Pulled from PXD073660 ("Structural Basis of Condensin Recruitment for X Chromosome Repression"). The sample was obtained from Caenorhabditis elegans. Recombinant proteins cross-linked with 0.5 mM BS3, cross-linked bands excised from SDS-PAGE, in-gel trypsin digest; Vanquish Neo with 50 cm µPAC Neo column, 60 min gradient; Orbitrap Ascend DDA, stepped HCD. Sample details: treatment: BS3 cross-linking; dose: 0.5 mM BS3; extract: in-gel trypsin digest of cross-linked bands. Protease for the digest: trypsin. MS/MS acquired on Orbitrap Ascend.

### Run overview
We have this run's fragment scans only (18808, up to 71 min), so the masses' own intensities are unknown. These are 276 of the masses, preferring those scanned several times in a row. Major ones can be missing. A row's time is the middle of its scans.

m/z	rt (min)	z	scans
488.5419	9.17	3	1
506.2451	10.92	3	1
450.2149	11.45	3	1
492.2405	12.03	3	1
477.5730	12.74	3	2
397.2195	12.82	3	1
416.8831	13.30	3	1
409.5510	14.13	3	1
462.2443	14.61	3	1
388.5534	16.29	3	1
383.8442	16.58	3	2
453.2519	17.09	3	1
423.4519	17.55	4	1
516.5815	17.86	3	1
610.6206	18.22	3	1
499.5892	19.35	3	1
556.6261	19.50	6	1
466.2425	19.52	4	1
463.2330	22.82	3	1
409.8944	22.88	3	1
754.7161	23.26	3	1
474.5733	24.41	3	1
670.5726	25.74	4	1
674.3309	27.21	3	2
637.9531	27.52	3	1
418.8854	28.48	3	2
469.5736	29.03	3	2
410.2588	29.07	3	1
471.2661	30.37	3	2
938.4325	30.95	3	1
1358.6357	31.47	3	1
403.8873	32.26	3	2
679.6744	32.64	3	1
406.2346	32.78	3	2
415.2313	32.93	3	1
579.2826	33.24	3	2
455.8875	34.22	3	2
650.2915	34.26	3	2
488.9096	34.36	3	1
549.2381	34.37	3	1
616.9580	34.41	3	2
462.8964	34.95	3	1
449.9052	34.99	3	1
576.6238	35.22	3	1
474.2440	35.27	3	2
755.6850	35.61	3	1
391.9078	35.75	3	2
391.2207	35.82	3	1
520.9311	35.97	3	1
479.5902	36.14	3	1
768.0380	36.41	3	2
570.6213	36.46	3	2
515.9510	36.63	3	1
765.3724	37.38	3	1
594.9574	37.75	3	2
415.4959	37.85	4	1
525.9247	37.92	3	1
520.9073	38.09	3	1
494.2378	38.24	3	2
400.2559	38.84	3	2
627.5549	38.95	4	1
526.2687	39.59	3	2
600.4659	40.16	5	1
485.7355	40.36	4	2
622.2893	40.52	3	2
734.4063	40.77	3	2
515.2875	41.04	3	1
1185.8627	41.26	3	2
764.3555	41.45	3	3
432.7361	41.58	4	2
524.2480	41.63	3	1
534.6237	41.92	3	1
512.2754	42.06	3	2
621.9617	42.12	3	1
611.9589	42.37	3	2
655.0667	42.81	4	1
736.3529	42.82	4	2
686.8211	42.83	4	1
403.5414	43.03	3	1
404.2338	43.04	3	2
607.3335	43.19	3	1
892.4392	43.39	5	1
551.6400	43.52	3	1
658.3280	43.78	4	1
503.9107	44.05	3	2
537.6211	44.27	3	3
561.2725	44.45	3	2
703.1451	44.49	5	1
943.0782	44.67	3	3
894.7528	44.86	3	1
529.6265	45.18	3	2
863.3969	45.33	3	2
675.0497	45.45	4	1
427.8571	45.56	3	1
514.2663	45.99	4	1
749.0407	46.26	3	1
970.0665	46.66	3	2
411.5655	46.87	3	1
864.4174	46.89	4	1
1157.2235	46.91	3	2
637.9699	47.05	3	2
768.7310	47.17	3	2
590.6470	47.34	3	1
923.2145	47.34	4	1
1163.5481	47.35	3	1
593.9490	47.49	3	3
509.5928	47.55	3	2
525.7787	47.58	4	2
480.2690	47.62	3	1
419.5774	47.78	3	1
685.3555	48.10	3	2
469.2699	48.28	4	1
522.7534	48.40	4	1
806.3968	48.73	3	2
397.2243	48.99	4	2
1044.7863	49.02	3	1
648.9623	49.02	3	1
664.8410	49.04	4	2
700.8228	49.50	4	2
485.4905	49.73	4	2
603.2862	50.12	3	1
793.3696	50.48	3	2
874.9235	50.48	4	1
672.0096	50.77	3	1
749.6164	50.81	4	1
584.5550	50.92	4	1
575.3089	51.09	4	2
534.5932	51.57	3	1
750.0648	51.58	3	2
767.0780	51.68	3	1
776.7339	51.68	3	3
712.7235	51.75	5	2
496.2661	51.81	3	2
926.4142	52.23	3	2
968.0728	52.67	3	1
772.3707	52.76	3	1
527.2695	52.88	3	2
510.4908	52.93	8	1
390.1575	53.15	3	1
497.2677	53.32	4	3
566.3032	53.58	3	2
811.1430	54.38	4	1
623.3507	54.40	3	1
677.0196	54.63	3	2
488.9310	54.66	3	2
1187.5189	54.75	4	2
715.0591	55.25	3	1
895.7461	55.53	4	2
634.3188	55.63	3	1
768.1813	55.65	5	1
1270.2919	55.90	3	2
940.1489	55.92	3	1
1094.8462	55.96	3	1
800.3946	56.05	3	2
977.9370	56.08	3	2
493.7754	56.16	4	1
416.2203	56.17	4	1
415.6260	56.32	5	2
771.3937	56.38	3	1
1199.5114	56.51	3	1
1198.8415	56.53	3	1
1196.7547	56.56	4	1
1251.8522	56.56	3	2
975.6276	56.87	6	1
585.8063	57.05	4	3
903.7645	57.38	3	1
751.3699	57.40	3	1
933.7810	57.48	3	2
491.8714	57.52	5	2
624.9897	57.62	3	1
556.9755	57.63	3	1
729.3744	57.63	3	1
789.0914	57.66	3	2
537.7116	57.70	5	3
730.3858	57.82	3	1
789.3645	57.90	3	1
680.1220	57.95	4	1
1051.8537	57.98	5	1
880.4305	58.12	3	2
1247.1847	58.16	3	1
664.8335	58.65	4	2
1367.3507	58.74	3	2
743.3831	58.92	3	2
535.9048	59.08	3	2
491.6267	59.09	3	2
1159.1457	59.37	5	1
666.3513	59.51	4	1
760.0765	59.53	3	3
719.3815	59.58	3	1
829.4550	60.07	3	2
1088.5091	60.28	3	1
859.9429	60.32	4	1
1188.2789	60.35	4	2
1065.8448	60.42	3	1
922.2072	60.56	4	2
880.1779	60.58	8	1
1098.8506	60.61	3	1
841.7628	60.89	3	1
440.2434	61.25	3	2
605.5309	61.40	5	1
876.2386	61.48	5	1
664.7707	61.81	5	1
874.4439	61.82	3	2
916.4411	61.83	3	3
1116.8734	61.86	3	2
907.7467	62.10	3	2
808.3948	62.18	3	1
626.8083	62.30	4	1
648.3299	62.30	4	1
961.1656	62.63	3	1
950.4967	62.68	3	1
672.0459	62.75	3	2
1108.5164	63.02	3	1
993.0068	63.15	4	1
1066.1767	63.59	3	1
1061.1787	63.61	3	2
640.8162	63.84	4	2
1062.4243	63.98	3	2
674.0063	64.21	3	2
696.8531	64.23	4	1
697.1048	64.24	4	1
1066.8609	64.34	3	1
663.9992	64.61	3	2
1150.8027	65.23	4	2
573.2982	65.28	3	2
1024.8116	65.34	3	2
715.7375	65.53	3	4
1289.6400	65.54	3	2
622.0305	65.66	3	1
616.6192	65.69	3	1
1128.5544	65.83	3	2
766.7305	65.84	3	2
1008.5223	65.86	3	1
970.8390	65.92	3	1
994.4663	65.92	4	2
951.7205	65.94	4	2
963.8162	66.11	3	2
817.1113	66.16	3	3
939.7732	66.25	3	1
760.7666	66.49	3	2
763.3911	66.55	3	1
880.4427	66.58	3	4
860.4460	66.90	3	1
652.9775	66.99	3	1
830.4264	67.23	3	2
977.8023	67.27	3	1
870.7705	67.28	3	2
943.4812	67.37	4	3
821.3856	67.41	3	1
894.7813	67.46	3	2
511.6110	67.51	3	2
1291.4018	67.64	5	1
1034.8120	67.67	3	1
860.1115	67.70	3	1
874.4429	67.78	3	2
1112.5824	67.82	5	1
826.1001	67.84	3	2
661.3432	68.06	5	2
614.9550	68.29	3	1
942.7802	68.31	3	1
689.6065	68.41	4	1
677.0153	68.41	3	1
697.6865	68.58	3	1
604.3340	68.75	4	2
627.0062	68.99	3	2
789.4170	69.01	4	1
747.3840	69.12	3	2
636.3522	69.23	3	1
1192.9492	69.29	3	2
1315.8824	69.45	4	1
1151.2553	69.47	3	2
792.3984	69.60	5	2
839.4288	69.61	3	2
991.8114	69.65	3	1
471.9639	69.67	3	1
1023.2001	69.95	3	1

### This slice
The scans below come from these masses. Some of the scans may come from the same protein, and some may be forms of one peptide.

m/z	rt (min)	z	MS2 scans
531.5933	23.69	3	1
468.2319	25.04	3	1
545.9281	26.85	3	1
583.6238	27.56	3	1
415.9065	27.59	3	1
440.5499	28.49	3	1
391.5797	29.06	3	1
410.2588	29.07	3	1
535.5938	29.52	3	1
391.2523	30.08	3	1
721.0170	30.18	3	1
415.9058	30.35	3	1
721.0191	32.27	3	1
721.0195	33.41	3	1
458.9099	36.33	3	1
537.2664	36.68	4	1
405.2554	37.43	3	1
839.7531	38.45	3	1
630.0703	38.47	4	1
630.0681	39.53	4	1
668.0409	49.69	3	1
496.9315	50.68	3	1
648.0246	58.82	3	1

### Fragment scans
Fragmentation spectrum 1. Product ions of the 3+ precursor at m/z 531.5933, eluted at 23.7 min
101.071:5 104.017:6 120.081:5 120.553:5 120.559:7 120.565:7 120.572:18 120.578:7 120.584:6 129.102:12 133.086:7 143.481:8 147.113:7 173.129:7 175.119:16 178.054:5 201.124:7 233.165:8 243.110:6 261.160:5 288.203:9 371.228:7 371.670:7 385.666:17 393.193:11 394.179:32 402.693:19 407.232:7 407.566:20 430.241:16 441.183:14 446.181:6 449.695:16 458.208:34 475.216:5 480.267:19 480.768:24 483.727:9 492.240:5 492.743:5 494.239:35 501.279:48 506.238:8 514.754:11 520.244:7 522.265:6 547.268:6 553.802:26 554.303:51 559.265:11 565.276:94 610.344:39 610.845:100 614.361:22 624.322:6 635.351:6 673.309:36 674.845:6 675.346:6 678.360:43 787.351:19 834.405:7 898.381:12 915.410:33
Annotation: 101.071 -> imm Q | 175.119 -> y1 | 243.110 -> int(NQ) | 385.666 -> b6-17^2 | 393.193 -> y3 | 394.179 -> b6^2 | 430.241 -> y4-64 | 446.181 -> b3 | 449.695 -> b7-17^2 | 458.208 -> b7^2 | 494.239 -> y4 | 501.279 -> y5-64 | 506.238 -> b8-17^2 | 514.754 -> b8^2 | 547.268 -> y5-18 | 559.265 -> b4 | 565.276 -> y5 | 614.361 -> y6-64 | 673.309 -> b5 | 678.360 -> y6 | 787.351 -> b6 | 898.381 -> b7-17 | 915.410 -> b7
ID: C(+57.02)R(+14.02)DLNNQLATAM(+15.99)R - moderate; else C(+57.02)RD(+14.02)LNNQLATAM(+15.99)R - very weak
Source protein: Mitotic chromosome and X-chromosome-associated protein mix-1 (mix-1, Q09591)

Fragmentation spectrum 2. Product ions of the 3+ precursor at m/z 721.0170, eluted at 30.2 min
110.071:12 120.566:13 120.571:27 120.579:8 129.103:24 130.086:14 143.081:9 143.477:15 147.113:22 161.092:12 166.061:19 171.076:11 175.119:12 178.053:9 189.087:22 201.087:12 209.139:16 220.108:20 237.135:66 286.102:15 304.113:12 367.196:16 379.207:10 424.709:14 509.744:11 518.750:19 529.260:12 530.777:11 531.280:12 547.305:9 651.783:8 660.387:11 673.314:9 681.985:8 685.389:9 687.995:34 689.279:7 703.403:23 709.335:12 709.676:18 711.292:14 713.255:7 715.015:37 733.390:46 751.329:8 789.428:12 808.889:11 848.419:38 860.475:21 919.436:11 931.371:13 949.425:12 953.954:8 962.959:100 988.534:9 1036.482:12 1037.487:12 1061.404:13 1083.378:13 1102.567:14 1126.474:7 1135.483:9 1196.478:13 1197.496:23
Annotation: 110.071 -> imm H | 129.103 -> y1-18 | 130.086 -> y1-17 | 147.113 -> y1 | 209.139 -> a2 | 237.135 -> b2 | 547.305 -> y5 | 660.387 -> y6 | 687.995 -> y17^3 | 715.015 -> prec-18^3 | 751.329 -> b12^2 | 789.428 -> y7 | 860.475 -> y8 | 919.436 -> y15^2 | 931.371 -> b7 | 949.425 -> b16-18^2 | 953.954 -> y16-18^2 | 962.959 -> y16^2 | 988.534 -> y9 | 1102.567 -> y10
ID: VHSEEYE(+57.02)KNQAEIEATVK - very weak; else VHSEE(+57.02)YEKNQAEIEATVK - very weak; else VHSE(+57.02)EYEKNQAEIEATVK - very weak
Source protein: Mitotic chromosome and X-chromosome-associated protein mix-1 (mix-1, Q09591), if the peptide is right

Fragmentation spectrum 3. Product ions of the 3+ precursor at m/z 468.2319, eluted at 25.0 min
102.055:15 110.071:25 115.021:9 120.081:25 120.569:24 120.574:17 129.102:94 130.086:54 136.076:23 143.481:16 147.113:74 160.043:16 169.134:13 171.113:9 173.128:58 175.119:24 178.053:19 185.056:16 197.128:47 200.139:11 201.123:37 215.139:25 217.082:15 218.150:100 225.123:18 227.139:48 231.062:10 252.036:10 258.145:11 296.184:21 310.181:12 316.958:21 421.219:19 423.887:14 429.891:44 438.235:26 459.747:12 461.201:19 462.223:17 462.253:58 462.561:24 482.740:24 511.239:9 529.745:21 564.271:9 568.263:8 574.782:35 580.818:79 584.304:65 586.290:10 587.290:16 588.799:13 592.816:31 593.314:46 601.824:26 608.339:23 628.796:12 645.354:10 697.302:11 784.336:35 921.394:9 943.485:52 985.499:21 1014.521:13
Annotation: 102.055 -> imm E | 110.071 -> imm H | 129.102 -> y1-18 | 130.086 -> y1-17 | 136.076 -> imm Y | 147.113 -> y1 | 227.139 -> a2 | 258.145 -> y2-18 | 310.181 -> b5^2 | 421.219 -> y10^3 | 461.201 -> y7^2 | 462.561 -> prec-17^3 | 482.740 -> b8^2 | 564.271 -> b9^2 | 568.263 -> y4 | 574.782 -> y9^2 | 628.796 -> b10^2 | 697.302 -> y5 | 784.336 -> y6 | 921.394 -> y7
ID: (+26.02)-DLKVHSEEYEK - moderate
Source protein: Mitotic chromosome and X-chromosome-associated protein mix-1 (mix-1, Q09591), if the peptide is right

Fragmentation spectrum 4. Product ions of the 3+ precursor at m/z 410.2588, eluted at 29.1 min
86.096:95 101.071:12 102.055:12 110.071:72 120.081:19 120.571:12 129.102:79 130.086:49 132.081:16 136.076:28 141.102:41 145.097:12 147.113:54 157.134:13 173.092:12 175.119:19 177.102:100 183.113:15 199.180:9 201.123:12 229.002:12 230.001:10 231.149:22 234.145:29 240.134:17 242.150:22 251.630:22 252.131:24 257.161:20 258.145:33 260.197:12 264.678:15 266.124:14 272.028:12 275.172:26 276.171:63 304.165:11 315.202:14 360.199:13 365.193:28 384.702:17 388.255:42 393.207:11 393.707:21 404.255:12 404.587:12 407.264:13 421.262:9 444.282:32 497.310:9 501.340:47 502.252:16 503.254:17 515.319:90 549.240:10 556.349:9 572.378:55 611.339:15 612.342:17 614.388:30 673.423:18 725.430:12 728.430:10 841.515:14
Annotation: 86.096 -> imm L/I | 101.071 -> imm Q | 102.055 -> imm E | 129.102 -> y1-18 | 130.086 -> y1-17 | 147.113 -> y1 | 257.161 -> y2-18 | 258.145 -> y2-17 | 275.172 -> y2 | 388.255 -> y3 | 404.255 -> prec-18^3 | 404.587 -> prec-17^3 | 421.262 -> b7^2 | 501.340 -> y4 | 556.349 -> b4 | 572.378 -> y5 | 673.423 -> y6 | 728.430 -> b6 | 841.515 -> b7
ID: KK(+57.02)ELTALLQK - weak; else K(+57.02)KELTALLQK - very weak; else KKE(+57.02)LTALLQK - very weak
Source protein: Mitotic chromosome and X-chromosome-associated protein mix-1 (mix-1, Q09591), if the peptide is right

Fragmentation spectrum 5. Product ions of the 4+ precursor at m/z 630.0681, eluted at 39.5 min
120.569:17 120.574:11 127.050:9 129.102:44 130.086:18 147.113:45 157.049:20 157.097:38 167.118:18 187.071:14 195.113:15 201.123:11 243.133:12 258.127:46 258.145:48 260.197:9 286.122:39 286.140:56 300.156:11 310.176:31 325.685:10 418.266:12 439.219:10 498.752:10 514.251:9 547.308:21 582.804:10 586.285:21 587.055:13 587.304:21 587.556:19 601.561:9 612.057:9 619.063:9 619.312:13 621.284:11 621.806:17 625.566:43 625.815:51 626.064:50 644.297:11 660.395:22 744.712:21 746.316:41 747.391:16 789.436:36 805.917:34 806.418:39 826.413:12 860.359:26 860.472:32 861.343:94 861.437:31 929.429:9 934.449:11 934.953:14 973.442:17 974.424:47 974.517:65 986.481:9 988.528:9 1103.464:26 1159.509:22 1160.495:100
Annotation: 129.102 -> y1-18 | 130.086 -> y1-17 | 147.113 -> y1 | 201.123 -> y4-17^2 | 258.145 -> a2 | 286.140 -> b2 | 325.685 -> b5^2 | 418.266 -> y4 | 547.308 -> y5 | 587.055 -> y20^4 | 587.304 -> y20^4 isotope | 587.556 -> y20^4 2nd isotope | 625.566 -> prec-18^4 | 625.815 -> prec-17^4 | 626.064 -> prec-17^4 isotope | 644.297 -> b10^2 | 660.395 -> y6 | 744.712 -> y19^3 | 789.436 -> y7 | 826.413 -> y14^2 | 860.472 -> y8 | 929.429 -> b15^2 | 934.449 -> y16^2 | 934.953 -> y16^2 isotope | 988.528 -> y9
ID: D(+57.02)LKVHSEEYEKNQAEIEATVK - weak; else (+57.02)-DLKVHSEEYEKNQAEIEATVK - very weak
Source protein: Mitotic chromosome and X-chromosome-associated protein mix-1 (mix-1, Q09591), if the peptide is right

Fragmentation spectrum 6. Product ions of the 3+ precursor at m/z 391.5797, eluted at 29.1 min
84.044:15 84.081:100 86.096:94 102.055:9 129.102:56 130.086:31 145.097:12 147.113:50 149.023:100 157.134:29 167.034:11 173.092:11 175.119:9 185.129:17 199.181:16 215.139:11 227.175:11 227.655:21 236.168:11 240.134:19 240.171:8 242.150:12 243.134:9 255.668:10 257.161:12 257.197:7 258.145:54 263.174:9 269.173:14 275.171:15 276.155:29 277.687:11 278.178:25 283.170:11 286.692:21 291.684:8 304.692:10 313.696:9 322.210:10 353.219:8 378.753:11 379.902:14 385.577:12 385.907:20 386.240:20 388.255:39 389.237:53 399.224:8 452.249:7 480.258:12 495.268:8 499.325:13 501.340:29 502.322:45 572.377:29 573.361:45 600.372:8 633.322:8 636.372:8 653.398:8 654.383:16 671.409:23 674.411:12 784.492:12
Annotation: 84.044 -> imm E-18 | 84.081 -> imm K-17 | 86.096 -> imm L/I | 102.055 -> imm E | 129.102 -> b2^2 | 130.086 -> y1-17 | 145.097 -> int(TA-28) | 147.113 -> y1 | 157.134 -> int(AL-28) | 173.092 -> int(TA) | 185.129 -> int(AL) | 199.181 -> int(LL-28) | 215.139 -> int(LT) | 227.175 -> int(LL) | 240.171 -> b2-17 | 243.134 -> int(EL) | 257.197 -> b2 | 258.145 -> y2-18 | 276.155 -> y2 | 291.684 -> b5-18^2 | 385.577 -> prec-18^3 | 385.907 -> prec-17^3 | 386.240 -> b3 | 389.237 -> y3 | 499.325 -> b4 | 502.322 -> y4 | 572.377 -> a5 | 573.361 -> y5 | 600.372 -> b5 | 653.398 -> b6-18 | 654.383 -> b6-17 | 671.409 -> b6 | 674.411 -> y6 | 784.492 -> b7
ID: KKELTALLQ(+0.98)K - moderate
Source protein: Mitotic chromosome and X-chromosome-associated protein mix-1 (mix-1, Q09591), if the peptide is right

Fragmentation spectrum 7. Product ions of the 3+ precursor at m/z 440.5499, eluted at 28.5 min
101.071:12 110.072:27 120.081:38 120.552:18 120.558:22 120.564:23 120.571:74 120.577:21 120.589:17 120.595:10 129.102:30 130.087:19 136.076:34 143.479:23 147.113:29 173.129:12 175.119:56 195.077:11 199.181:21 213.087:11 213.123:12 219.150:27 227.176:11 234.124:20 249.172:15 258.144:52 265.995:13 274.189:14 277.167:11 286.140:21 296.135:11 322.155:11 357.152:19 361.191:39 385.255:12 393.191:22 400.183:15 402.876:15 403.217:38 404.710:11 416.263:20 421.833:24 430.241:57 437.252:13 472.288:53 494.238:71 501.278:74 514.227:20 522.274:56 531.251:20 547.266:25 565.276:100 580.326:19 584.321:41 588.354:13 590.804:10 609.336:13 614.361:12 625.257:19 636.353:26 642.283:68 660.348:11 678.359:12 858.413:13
Annotation: 101.071 -> imm Q | 175.119 -> y1 | 258.144 -> a2 | 286.140 -> b2 | 322.155 -> y2 | 357.152 -> int(NNQ) | 393.191 -> y3 | 400.183 -> b3 | 430.241 -> y4-64 | 494.238 -> y4 | 501.278 -> y5-64 | 514.227 -> b4 | 547.266 -> y5-18 | 565.276 -> y5 | 614.361 -> y6-64 | 625.257 -> b5-17 | 642.283 -> b5 | 660.348 -> y6-18 | 678.359 -> y6
ID: (+57.02)-DLNNQLATAM(+15.99)R - weak; else D(+57.02)LNNQLATAM(+15.99)R - very weak
Source protein: Mitotic chromosome and X-chromosome-associated protein mix-1 (mix-1, Q09591), if the peptide is right

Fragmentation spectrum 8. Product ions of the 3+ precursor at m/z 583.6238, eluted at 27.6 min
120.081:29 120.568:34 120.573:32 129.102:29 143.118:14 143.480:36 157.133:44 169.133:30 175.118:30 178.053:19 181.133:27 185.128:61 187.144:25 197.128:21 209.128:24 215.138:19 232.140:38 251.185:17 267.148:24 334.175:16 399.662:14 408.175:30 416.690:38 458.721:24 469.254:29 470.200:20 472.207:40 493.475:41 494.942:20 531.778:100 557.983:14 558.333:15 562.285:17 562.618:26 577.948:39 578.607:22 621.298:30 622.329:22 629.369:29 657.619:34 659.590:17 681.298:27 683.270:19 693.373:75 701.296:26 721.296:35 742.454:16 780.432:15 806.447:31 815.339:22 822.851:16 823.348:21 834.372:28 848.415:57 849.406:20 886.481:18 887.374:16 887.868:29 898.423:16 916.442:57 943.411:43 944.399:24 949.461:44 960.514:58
Annotation: none made
ID: unidentified

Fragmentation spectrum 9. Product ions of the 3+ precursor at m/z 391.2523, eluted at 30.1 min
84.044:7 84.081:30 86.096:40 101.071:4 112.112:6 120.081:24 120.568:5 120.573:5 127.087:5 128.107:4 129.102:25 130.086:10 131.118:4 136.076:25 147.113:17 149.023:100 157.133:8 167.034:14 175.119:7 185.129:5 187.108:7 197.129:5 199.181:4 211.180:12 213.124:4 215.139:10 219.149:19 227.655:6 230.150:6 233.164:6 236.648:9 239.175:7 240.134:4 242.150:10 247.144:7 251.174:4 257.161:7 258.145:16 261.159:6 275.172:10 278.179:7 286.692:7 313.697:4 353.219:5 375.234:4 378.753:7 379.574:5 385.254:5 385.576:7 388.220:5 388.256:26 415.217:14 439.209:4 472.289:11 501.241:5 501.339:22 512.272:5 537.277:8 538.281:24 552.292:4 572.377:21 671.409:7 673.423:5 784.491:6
Annotation: 84.044 -> imm E-18 | 84.081 -> imm K-17 | 86.096 -> imm L/I | 101.071 -> imm Q | 129.102 -> b2^2 | 130.086 -> y1-17 | 147.113 -> y1 | 251.174 -> y4^2 | 257.161 -> y2-18 | 258.145 -> y2-17 | 275.172 -> y2 | 278.179 -> y5-17^2 | 286.692 -> y5^2 | 385.576 -> prec-17^3 | 388.256 -> y3 | 415.217 -> int(ELTA) | 501.339 -> y4 | 572.377 -> y5 | 671.409 -> b6 | 673.423 -> y6 | 784.491 -> b7
ID: KKELTALLQK - very strong
Source protein: Mitotic chromosome and X-chromosome-associated protein mix-1 (mix-1, Q09591)

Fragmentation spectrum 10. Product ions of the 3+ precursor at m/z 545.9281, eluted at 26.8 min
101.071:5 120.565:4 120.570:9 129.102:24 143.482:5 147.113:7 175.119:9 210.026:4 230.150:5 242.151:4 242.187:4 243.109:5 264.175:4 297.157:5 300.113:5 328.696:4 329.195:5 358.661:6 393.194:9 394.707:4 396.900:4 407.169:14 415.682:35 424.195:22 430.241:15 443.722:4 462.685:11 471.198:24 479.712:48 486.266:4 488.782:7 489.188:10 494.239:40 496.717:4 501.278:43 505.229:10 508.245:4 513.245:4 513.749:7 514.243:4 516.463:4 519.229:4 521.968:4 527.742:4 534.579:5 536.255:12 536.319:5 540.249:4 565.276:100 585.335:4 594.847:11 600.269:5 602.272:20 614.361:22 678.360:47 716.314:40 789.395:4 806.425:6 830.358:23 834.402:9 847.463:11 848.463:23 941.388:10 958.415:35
Annotation: 101.071 -> imm Q | 175.119 -> y1 | 242.151 -> int(QL) | 243.109 -> int(NQ) | 300.113 -> b2-17 | 329.195 -> y3-64 | 358.661 -> b5^2 | 393.194 -> y3 | 394.707 -> y7-18^2 | 407.169 -> b6-17^2 | 415.682 -> b6^2 | 430.241 -> y4-64 | 471.198 -> b7-17^2 | 479.712 -> b7^2 | 489.188 -> b3 | 494.239 -> y4 | 501.278 -> y5-64 | 527.742 -> b8-17^2 | 536.255 -> b8^2 | 540.249 -> prec-17^3 | 565.276 -> y5 | 602.272 -> b4 | 614.361 -> y6-64 | 678.360 -> y6 | 716.314 -> b5 | 789.395 -> y7-17 | 806.425 -> y7 | 830.358 -> b6 | 941.388 -> b7-17 | 958.415 -> b7
ID: C(+57.02)RD(+57.02)LNNQLATAM(+15.99)R - weak; else (+57.02)-C(+57.02)RDLNNQLATAM(+15.99)R - very weak
Source protein: Mitotic chromosome and X-chromosome-associated protein mix-1 (mix-1, Q09591), if the peptide is right

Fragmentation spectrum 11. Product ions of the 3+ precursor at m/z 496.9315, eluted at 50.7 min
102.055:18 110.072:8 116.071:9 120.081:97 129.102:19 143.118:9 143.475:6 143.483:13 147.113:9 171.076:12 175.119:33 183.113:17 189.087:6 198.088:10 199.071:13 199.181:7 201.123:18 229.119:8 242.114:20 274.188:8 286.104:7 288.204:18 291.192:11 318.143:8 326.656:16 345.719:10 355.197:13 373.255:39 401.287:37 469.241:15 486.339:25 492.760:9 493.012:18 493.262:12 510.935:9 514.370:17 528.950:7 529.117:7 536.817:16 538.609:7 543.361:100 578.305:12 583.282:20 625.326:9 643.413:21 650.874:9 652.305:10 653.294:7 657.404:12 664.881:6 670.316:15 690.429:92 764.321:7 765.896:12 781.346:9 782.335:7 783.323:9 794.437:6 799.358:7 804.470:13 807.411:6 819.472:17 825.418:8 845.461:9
Annotation: 102.055 -> imm E | 120.081 -> imm F | 175.119 -> y1 | 242.114 -> b2 | 274.188 -> y2 | 345.719 -> y6^2 | 355.197 -> b3 | 373.255 -> y3 | 469.241 -> b4 | 486.339 -> y4 | 543.361 -> y5 | 583.282 -> b5 | 652.305 -> b6-18 | 653.294 -> b6-17 | 670.316 -> b6 | 690.429 -> y6 | 781.346 -> b7-18 | 782.335 -> b7-17 | 799.358 -> b7 | 819.472 -> y7
ID: (+26.02)-TNINNSEFGIVVR - strong
Source protein: Mitotic chromosome and X-chromosome-associated protein mix-1 (mix-1, Q09591)

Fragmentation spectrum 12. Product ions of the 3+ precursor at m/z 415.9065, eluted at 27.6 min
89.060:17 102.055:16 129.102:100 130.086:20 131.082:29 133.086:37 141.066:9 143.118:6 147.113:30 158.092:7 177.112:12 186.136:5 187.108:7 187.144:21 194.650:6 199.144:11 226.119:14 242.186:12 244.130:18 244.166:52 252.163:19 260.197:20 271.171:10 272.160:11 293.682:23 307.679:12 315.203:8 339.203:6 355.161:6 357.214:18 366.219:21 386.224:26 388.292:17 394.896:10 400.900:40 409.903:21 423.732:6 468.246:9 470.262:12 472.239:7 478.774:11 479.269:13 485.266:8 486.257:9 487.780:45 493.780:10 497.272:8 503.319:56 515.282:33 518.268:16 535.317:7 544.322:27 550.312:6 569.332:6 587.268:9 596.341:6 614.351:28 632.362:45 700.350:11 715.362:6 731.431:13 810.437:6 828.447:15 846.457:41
Annotation: 102.055 -> imm E | 129.102 -> y1-18 | 130.086 -> y1-17 | 131.082 -> a1 | 147.113 -> y1 | 186.136 -> y3-17^2 | 194.650 -> y3^2 | 242.186 -> y2-18 | 244.130 -> int(KD) | 244.166 -> a2 | 252.163 -> y4^2 | 260.197 -> y2 | 272.160 -> b2 | 307.679 -> b5^2 | 357.214 -> y6-18^2 | 366.219 -> y6^2 | 388.292 -> y3 | 409.903 -> prec-18^3 | 423.732 -> y7^2 | 472.239 -> int(KDVE) | 478.774 -> y8-18^2 | 479.269 -> y8-17^2 | 486.257 -> int(EDKI) | 487.780 -> y8^2 | 497.272 -> b4-18 | 503.319 -> y4 | 515.282 -> b4 | 535.317 -> y9-18^2 | 544.322 -> y9^2 | 596.341 -> b5-18 | 614.351 -> b5 | 632.362 -> y5 | 731.431 -> y6 | 828.447 -> y7-18 | 846.457 -> y7
ID: (+57.02)-TLKDVEDKIK - strong
Source protein: Mitotic chromosome and X-chromosome-associated protein mix-1 (mix-1, Q09591)

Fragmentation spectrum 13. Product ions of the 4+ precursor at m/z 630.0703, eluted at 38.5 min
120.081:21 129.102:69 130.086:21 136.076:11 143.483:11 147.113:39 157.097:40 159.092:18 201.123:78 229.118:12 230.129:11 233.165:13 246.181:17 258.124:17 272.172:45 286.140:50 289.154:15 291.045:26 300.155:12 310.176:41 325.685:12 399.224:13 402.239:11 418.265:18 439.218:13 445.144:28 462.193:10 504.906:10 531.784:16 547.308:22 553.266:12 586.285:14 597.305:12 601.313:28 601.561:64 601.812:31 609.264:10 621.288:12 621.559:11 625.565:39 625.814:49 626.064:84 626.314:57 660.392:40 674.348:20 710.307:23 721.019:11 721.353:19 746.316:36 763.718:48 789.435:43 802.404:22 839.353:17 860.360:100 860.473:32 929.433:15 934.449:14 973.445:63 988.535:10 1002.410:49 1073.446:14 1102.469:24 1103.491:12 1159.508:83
Annotation: 129.102 -> y1-18 | 130.086 -> y1-17 | 136.076 -> imm Y | 147.113 -> y1 | 201.123 -> a2 | 229.118 -> b2 | 246.181 -> y2 | 325.685 -> b5^2 | 418.265 -> y4 | 547.308 -> y5 | 553.266 -> b13^3 | 601.313 -> y20^4 | 601.561 -> y20^4 isotope | 601.812 -> y20^4 2nd isotope | 625.565 -> prec-18^4 | 625.814 -> prec-17^4 | 626.064 -> prec-17^4 isotope | 626.314 -> prec-17^4 2nd isotope | 660.392 -> y6 | 721.019 -> y18^3 | 721.353 -> y18^3 isotope | 763.718 -> y19^3 | 789.435 -> y7 | 860.473 -> y8 | 929.433 -> b15^2 | 934.449 -> y16^2 | 988.535 -> y9
ID: DLKVH(+57.02)SEEYEKNQAEIEATVK - very weak; else DLK(+57.02)VHSEEYEKNQAEIEATVK - very weak; else D(+57.02)LKVHSEEYEKNQAEIEATVK - very weak; else (+57.02)-DLKVHSEEYEKNQAEIEATVK - very weak
Source protein: Mitotic chromosome and X-chromosome-associated protein mix-1 (mix-1, Q09591), if the peptide is right

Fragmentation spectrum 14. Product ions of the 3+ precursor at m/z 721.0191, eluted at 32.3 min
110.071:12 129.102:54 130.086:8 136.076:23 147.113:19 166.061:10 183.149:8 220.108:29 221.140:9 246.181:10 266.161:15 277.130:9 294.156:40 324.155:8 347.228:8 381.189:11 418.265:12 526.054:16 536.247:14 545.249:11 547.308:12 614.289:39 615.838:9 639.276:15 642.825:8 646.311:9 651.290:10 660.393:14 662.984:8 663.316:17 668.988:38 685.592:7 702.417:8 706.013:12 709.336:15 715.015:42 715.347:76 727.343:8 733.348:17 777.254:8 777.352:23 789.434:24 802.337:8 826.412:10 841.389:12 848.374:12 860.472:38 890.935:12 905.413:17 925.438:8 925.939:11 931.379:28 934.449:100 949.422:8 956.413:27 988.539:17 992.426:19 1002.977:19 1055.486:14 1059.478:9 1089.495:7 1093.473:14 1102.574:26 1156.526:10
Annotation: 110.071 -> imm H | 129.102 -> a1 | 130.086 -> y1-17 | 136.076 -> imm Y | 147.113 -> y1 | 246.181 -> y2 | 266.161 -> a2 | 294.156 -> b2 | 347.228 -> y3 | 381.189 -> b3 | 418.265 -> y4 | 547.308 -> y5 | 615.838 -> y11^2 | 639.276 -> b5 | 651.290 -> b10^2 | 660.393 -> y6 | 668.988 -> y17^3 | 715.015 -> prec-18^3 | 715.347 -> prec-17^3 | 789.434 -> y7 | 802.337 -> b6 | 826.412 -> y14^2 | 860.472 -> y8 | 890.935 -> y15^2 | 925.438 -> y16-18^2 | 925.939 -> y16-17^2 | 931.379 -> b7 | 934.449 -> y16^2 | 988.539 -> y9 | 1002.977 -> y17^2 | 1059.478 -> b8 | 1102.574 -> y10
ID: (+57.02)-VHSEEYEKNQAEIEATVK - weak; else VH(+57.02)SEEYEKNQAEIEATVK - very weak
Source protein: Mitotic chromosome and X-chromosome-associated protein mix-1 (mix-1, Q09591)

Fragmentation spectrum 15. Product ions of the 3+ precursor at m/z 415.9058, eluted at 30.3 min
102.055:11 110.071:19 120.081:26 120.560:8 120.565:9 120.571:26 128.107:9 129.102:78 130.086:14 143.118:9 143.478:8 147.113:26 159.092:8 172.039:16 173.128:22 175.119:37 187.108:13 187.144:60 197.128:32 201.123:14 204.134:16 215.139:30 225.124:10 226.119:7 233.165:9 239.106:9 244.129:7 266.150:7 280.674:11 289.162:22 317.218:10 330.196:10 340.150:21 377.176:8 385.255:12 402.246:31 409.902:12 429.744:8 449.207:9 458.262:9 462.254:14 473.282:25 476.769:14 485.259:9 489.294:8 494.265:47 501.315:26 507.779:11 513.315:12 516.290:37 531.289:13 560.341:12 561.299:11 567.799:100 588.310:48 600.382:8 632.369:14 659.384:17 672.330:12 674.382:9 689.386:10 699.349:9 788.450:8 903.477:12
Annotation: 102.055 -> imm E | 129.102 -> y1-18 | 130.086 -> y1-17 | 147.113 -> y1 | 187.144 -> a2 | 197.128 -> b2-18 | 215.139 -> b2 | 280.674 -> y4^2 | 409.902 -> prec-18^3 | 458.262 -> b4 | 507.779 -> y8-17^2 | 516.290 -> y8^2 | 560.341 -> y4 | 689.386 -> y5 | 788.450 -> y6 | 903.477 -> y7
ID: TLKDVEDK(+57.02)IK - weak; else TLKDVED(+57.02)KIK - very weak; else TLKDVEDKIK(+57.02) - very weak
Source protein: Mitotic chromosome and X-chromosome-associated protein mix-1 (mix-1, Q09591), if the peptide is right

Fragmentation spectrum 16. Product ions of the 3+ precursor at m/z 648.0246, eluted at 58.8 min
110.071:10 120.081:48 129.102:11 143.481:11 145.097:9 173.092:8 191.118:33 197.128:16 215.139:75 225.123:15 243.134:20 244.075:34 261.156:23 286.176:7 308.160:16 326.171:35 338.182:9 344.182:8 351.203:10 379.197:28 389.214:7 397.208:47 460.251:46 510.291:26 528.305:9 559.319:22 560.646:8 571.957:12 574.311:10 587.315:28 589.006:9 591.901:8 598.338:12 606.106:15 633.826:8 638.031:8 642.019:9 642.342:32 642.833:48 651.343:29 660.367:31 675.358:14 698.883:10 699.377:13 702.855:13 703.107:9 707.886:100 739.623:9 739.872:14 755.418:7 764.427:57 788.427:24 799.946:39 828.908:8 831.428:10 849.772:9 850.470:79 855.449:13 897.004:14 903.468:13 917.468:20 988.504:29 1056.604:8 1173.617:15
Annotation: 129.102 -> y1-18 | 145.097 -> int(TA-28) | 173.092 -> int(TA) | 215.139 -> a2 | 225.123 -> b2-18 | 243.134 -> b2 | 261.156 -> y2 | 286.176 -> int(LTA) | 326.171 -> b3-18 | 344.182 -> b3 | 389.214 -> y3 | 397.208 -> b4-18 | 460.251 -> y4 | 510.291 -> b5-18 | 528.305 -> b5 | 559.319 -> y5 | 587.315 -> y10^2 | 642.019 -> prec-18^3 | 642.833 -> y11-17^2 | 651.343 -> y11^2 | 660.367 -> y6 | 698.883 -> y12-18^2 | 699.377 -> y12-17^2 | 707.886 -> y12^2 | 755.418 -> y13-18^2 | 764.427 -> y13^2 | 788.427 -> y7 | 799.946 -> y14^2 | 850.470 -> y15^2 | 917.468 -> y8 | 988.504 -> y9 | 1173.617 -> y10
ID: ELTALLQK(+57.02)AEQTVAQNK - strong
Source protein: Mitotic chromosome and X-chromosome-associated protein mix-1 (mix-1, Q09591)

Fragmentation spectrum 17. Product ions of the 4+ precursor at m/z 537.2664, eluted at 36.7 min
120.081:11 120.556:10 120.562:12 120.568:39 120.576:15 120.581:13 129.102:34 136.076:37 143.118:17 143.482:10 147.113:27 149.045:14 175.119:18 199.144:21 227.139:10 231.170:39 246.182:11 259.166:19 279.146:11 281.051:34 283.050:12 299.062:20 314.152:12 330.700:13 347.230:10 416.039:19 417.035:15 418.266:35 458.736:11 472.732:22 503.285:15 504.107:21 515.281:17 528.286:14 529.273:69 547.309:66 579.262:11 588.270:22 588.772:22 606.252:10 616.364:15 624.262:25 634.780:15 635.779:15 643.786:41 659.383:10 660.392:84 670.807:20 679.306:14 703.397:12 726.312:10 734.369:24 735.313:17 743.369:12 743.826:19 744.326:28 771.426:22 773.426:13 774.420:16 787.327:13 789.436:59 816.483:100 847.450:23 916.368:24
Annotation: 129.102 -> y1-18 | 136.076 -> imm Y | 147.113 -> y1 | 246.182 -> y2 | 279.146 -> b2 | 330.700 -> y6^2 | 347.230 -> y3 | 418.266 -> y4 | 547.309 -> y5 | 606.252 -> b5-18 | 624.262 -> b5 | 634.780 -> b10-18^2 | 643.786 -> b10^2 | 660.392 -> y6 | 679.306 -> b11^2 | 735.313 -> b12-17^2 | 743.826 -> b12^2 | 744.326 -> b12^2 isotope | 771.426 -> y7-18 | 787.327 -> b6 | 789.436 -> y7 | 916.368 -> b7
ID: (+42.01)-VHSEEYEKNQAEIEATVK - strong
Source protein: Mitotic chromosome and X-chromosome-associated protein mix-1 (mix-1, Q09591)

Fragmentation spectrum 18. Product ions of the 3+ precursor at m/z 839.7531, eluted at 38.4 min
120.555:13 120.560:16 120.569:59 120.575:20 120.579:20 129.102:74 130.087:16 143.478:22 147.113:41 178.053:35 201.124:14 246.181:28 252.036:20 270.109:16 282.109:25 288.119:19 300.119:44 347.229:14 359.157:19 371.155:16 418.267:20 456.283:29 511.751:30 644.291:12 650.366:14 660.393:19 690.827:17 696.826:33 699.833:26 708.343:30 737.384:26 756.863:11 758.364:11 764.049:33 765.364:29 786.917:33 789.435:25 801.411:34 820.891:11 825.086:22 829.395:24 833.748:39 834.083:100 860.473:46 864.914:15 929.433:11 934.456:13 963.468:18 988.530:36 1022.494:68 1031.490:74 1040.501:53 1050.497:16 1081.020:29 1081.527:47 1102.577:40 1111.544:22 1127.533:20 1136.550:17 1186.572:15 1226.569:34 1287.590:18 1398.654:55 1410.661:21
Compared with scan 17, this peptide measures about 371.20 Da heavier. The peaks in common include scan 17's y1, y2, y3, y4, y6 and y7. Moved by the same mass, divided by the ion's charge: that scan's b7 to 1287.590 (b10 here), b10^2 to 829.395 (b13^2 here), b11^2 to 864.914 (b14^2 here), b12^2 to 929.433 (b15^2 here).
Annotation: 129.102 -> y1-18 | 130.087 -> y1-17 | 147.113 -> y1 | 201.124 -> a2 | 246.181 -> y2 | 347.229 -> y3 | 418.267 -> y4 | 456.283 -> b4 | 644.291 -> b10^2 | 650.366 -> b5 | 660.393 -> y6 | 699.833 -> b11-17^2 | 708.343 -> b11^2 | 765.364 -> b12^2 | 789.435 -> y7 | 801.411 -> y20^3 | 829.395 -> b13^2 | 833.748 -> prec-18^3 | 834.083 -> prec-17^3 | 860.473 -> y8 | 864.914 -> b14^2 | 929.433 -> b15^2 | 934.456 -> y16^2 | 988.530 -> y9 | 1022.494 -> y17-18^2 | 1031.490 -> y17^2 | 1050.497 -> b17^2 | 1081.020 -> y18^2 | 1081.527 -> y18^2 isotope | 1102.577 -> y10 | 1127.533 -> b19-18^2 | 1136.550 -> b19^2 | 1287.590 -> b10 | 1398.654 -> b11-17
ID: DLKVH(+57.02)SEEYEKNQAEIEATVK - strong
Source protein: Mitotic chromosome and X-chromosome-associated protein mix-1 (mix-1, Q09591)

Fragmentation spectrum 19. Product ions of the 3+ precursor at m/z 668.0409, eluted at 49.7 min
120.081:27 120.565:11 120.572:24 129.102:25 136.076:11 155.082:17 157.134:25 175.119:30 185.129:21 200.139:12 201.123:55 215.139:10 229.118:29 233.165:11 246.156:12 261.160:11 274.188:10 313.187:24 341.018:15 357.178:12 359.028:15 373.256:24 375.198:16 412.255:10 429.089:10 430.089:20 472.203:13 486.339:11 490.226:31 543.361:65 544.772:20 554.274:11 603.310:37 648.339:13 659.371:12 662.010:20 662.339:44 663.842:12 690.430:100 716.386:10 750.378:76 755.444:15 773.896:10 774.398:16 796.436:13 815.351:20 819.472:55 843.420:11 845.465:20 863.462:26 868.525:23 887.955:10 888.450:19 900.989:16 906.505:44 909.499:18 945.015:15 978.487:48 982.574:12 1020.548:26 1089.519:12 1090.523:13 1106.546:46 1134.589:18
Relative to scan 11, the neutral mass is about 513.33 Da heavier. Recurring here: scan 11's y1, y2, y3, y4, y5, y6 and y7. Shifted by that mass: that scan's b2 to 755.444 (b7 here), b3 to 868.525 (b8 here), b4 to 982.574 (b9 here).
Annotation: 120.081 -> imm F | 157.134 -> a2 | 175.119 -> y1 | 185.129 -> b2 | 274.188 -> y2 | 313.187 -> b3 | 373.256 -> y3 | 412.255 -> b4 | 486.339 -> y4 | 543.361 -> y5 | 648.339 -> b12-17^2 | 690.430 -> y6 | 750.378 -> b14-17^2 | 755.444 -> b7 | 819.472 -> y7 | 845.465 -> y15^2 | 868.525 -> b8 | 900.989 -> y16-17^2 | 906.505 -> y8 | 909.499 -> y16^2 | 945.015 -> y17^2 | 982.574 -> b9 | 1020.548 -> y9 | 1134.589 -> y10
ID: LAQVKTNINNSEFGIVVR - very strong
Source protein: Mitotic chromosome and X-chromosome-associated protein mix-1 (mix-1, Q09591)

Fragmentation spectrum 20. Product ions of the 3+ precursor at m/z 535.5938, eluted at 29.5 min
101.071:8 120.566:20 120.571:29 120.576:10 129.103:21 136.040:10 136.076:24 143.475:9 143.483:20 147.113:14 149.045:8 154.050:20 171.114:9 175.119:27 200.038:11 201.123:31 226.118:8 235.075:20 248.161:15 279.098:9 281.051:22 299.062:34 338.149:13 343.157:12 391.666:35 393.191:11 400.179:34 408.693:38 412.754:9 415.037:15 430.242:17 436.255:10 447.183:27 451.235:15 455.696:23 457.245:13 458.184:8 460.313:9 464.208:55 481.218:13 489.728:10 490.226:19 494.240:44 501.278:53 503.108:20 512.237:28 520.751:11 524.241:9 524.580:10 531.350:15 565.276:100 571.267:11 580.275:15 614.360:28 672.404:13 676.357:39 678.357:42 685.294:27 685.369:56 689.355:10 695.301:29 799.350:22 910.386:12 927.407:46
Annotation: 101.071 -> imm Q | 175.119 -> y1 | 343.157 -> b2 | 391.666 -> b6-17^2 | 393.191 -> y3 | 400.179 -> b6^2 | 430.242 -> y4-64 | 455.696 -> b7-17^2 | 458.184 -> b3 | 464.208 -> b7^2 | 494.240 -> y4 | 501.278 -> y5-64 | 512.237 -> b8-17^2 | 520.751 -> b8^2 | 565.276 -> y5 | 571.267 -> b4 | 614.360 -> y6-64 | 678.357 -> y6 | 799.350 -> b6 | 910.386 -> b7-17 | 927.407 -> b7
ID: (+26.02)-C(+57.02)RDLNNQLATAM(+15.99)R - moderate
Source protein: Mitotic chromosome and X-chromosome-associated protein mix-1 (mix-1, Q09591), if the peptide is right

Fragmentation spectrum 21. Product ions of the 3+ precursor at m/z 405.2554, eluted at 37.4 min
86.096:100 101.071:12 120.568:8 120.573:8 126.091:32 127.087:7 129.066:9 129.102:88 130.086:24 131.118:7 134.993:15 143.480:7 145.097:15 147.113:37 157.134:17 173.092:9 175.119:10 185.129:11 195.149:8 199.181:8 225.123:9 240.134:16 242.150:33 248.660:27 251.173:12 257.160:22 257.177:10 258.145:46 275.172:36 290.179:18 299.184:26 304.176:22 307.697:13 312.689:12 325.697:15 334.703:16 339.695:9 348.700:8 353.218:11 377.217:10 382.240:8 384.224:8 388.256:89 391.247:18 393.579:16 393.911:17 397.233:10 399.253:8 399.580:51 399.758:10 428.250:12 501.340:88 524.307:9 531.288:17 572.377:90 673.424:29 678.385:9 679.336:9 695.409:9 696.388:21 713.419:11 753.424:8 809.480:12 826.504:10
Annotation: 86.096 -> imm L/I | 101.071 -> imm Q | 129.102 -> y1-18 | 130.086 -> y1-17 | 145.097 -> int(TA-28) | 147.113 -> y1 | 157.134 -> int(AL-28) | 173.092 -> int(TA) | 185.129 -> int(AL) | 242.150 -> int(LQ) | 251.173 -> y4^2 | 257.160 -> y2-18 | 258.145 -> y2-17 | 275.172 -> y2 | 312.689 -> b5-18^2 | 348.700 -> b6-17^2 | 388.256 -> y3 | 399.253 -> prec-18^3 | 399.580 -> prec-17^3 | 428.250 -> b3 | 501.340 -> y4 | 524.307 -> b4-17 | 572.377 -> y5 | 673.424 -> y6 | 695.409 -> b6-18 | 696.388 -> b6-17 | 713.419 -> b6 | 809.480 -> b7-17 | 826.504 -> b7
ID: (+42.01)-KKELTALLQK - weak; else KK(+42.01)ELTALLQK - very weak; else K(+42.01)KELTALLQK - very weak
Source protein: Mitotic chromosome and X-chromosome-associated protein mix-1 (mix-1, Q09591)

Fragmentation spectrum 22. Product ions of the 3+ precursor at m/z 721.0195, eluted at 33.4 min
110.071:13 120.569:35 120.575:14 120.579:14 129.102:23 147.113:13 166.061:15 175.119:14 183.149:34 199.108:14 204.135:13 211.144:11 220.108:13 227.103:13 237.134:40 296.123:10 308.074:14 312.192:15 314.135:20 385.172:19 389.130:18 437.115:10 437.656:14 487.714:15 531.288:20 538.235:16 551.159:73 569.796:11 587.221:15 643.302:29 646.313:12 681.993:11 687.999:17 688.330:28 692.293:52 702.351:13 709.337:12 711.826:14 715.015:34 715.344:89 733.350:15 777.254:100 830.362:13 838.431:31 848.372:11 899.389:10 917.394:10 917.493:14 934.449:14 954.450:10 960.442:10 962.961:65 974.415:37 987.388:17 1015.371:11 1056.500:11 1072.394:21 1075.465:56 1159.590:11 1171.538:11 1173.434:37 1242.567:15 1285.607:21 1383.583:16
Annotation: 110.071 -> imm H | 129.102 -> y1-18 | 147.113 -> y1 | 237.134 -> b2 | 687.999 -> y17^3 | 688.330 -> y17^3 isotope | 715.015 -> prec-18^3 | 715.344 -> prec-17^3 | 917.493 -> y8 | 954.450 -> y16-17^2 | 962.961 -> y16^2 | 1159.590 -> y10
ID: VHSEEYEKNQAE(+57.02)IEATVK - very weak; else VHSEEYEKNQAEIE(+57.02)ATVK - very weak
Source protein: Mitotic chromosome and X-chromosome-associated protein mix-1 (mix-1, Q09591), if the peptide is right

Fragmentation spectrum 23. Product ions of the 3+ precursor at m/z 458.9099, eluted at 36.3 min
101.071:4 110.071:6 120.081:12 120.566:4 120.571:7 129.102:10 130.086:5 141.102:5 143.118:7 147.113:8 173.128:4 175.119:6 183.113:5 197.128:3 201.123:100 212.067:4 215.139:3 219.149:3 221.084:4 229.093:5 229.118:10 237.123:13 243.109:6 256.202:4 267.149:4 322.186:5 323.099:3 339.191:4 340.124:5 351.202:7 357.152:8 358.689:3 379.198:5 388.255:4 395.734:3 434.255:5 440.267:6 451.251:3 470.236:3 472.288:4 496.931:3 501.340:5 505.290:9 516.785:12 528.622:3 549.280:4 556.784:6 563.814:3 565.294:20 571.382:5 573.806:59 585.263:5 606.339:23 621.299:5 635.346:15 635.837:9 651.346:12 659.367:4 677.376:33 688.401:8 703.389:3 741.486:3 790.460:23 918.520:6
Annotation: 101.071 -> imm Q | 129.102 -> y1-18 | 130.086 -> y1-17 | 147.113 -> y1 | 201.123 -> a2 | 229.093 -> int(NN) | 229.118 -> b2 | 243.109 -> int(NQ) | 339.191 -> y6^2 | 357.152 -> int(NNQ) | 395.734 -> y7^2 | 434.255 -> y3 | 451.251 -> y8-17^2 | 470.236 -> int(LNNQ) | 505.290 -> y4 | 516.785 -> y9^2 | 565.294 -> y10-17^2 | 573.806 -> y10^2 | 585.263 -> b5 | 606.339 -> y5 | 659.367 -> y6-18 | 677.376 -> y6 | 790.460 -> y7 | 918.520 -> y8
ID: DLNNQLATAMRK - very strong
Source protein: Mitotic chromosome and X-chromosome-associated protein mix-1 (mix-1, Q09591)

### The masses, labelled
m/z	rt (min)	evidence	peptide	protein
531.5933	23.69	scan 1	C(+57.02)R(+14.02)DLNNQLATAM(+15.99)R (site uncertain)	mix-1
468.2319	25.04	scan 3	(+26.02)-DLKVHSEEYEK (uncertain)	mix-1, if the peptide is right
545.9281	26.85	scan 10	C(+57.02)RD(+57.02)LNNQLATAM(+15.99)R (uncertain)	mix-1, if the peptide is right
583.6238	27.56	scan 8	no label	-
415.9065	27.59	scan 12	(+57.02)-TLKDVEDKIK	mix-1
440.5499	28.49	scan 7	(+57.02)-DLNNQLATAM(+15.99)R (uncertain)	mix-1, if the peptide is right
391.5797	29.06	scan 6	KKELTALLQ(+0.98)K (uncertain)	mix-1, if the peptide is right
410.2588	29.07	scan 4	KK(+57.02)ELTALLQK (only a guess)	mix-1, if the peptide is right
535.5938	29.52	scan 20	(+26.02)-C(+57.02)RDLNNQLATAM(+15.99)R (uncertain)	mix-1, if the peptide is right
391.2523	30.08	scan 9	KKELTALLQK	mix-1
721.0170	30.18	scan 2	VHSEEYE(+57.02)KNQAEIEATVK (only a guess)	mix-1, if the peptide is right
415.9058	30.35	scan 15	TLKDVEDK(+57.02)IK (only a guess)	mix-1, if the peptide is right
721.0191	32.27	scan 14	(+57.02)-VHSEEYEKNQAEIEATVK (site uncertain)	mix-1
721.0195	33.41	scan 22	VHSEEYEKNQAE(+57.02)IEATVK (only a guess)	mix-1, if the peptide is right
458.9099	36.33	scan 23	DLNNQLATAMRK	mix-1
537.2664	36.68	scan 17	(+42.01)-VHSEEYEKNQAEIEATVK	mix-1
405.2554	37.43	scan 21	(+42.01)-KKELTALLQK (site uncertain)	mix-1
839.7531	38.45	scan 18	DLKVH(+57.02)SEEYEKNQAEIEATVK	mix-1
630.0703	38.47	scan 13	DLKVH(+57.02)SEEYEKNQAEIEATVK (only a guess)	mix-1, if the peptide is right
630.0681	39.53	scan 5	D(+57.02)LKVHSEEYEKNQAEIEATVK (only a guess)	mix-1, if the peptide is right
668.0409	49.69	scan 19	LAQVKTNINNSEFGIVVR	mix-1
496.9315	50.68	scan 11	(+26.02)-TNINNSEFGIVVR	mix-1
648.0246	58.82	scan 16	ELTALLQK(+57.02)AEQTVAQNK	mix-1

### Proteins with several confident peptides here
- Scans 1, 9, 11, 12, 14, 16, 17, 18, 19, 21 and 23: 9 peptides of Mitotic chromosome and X-chromosome-associated protein mix-1 (mix-1, Q09591). These scans cover residues 727-789 and 806-824 of its 1244 residues. Scans 2, 3, 4, 5, 6, 7, 10, 13, 15, 20 and 22 may belong here too.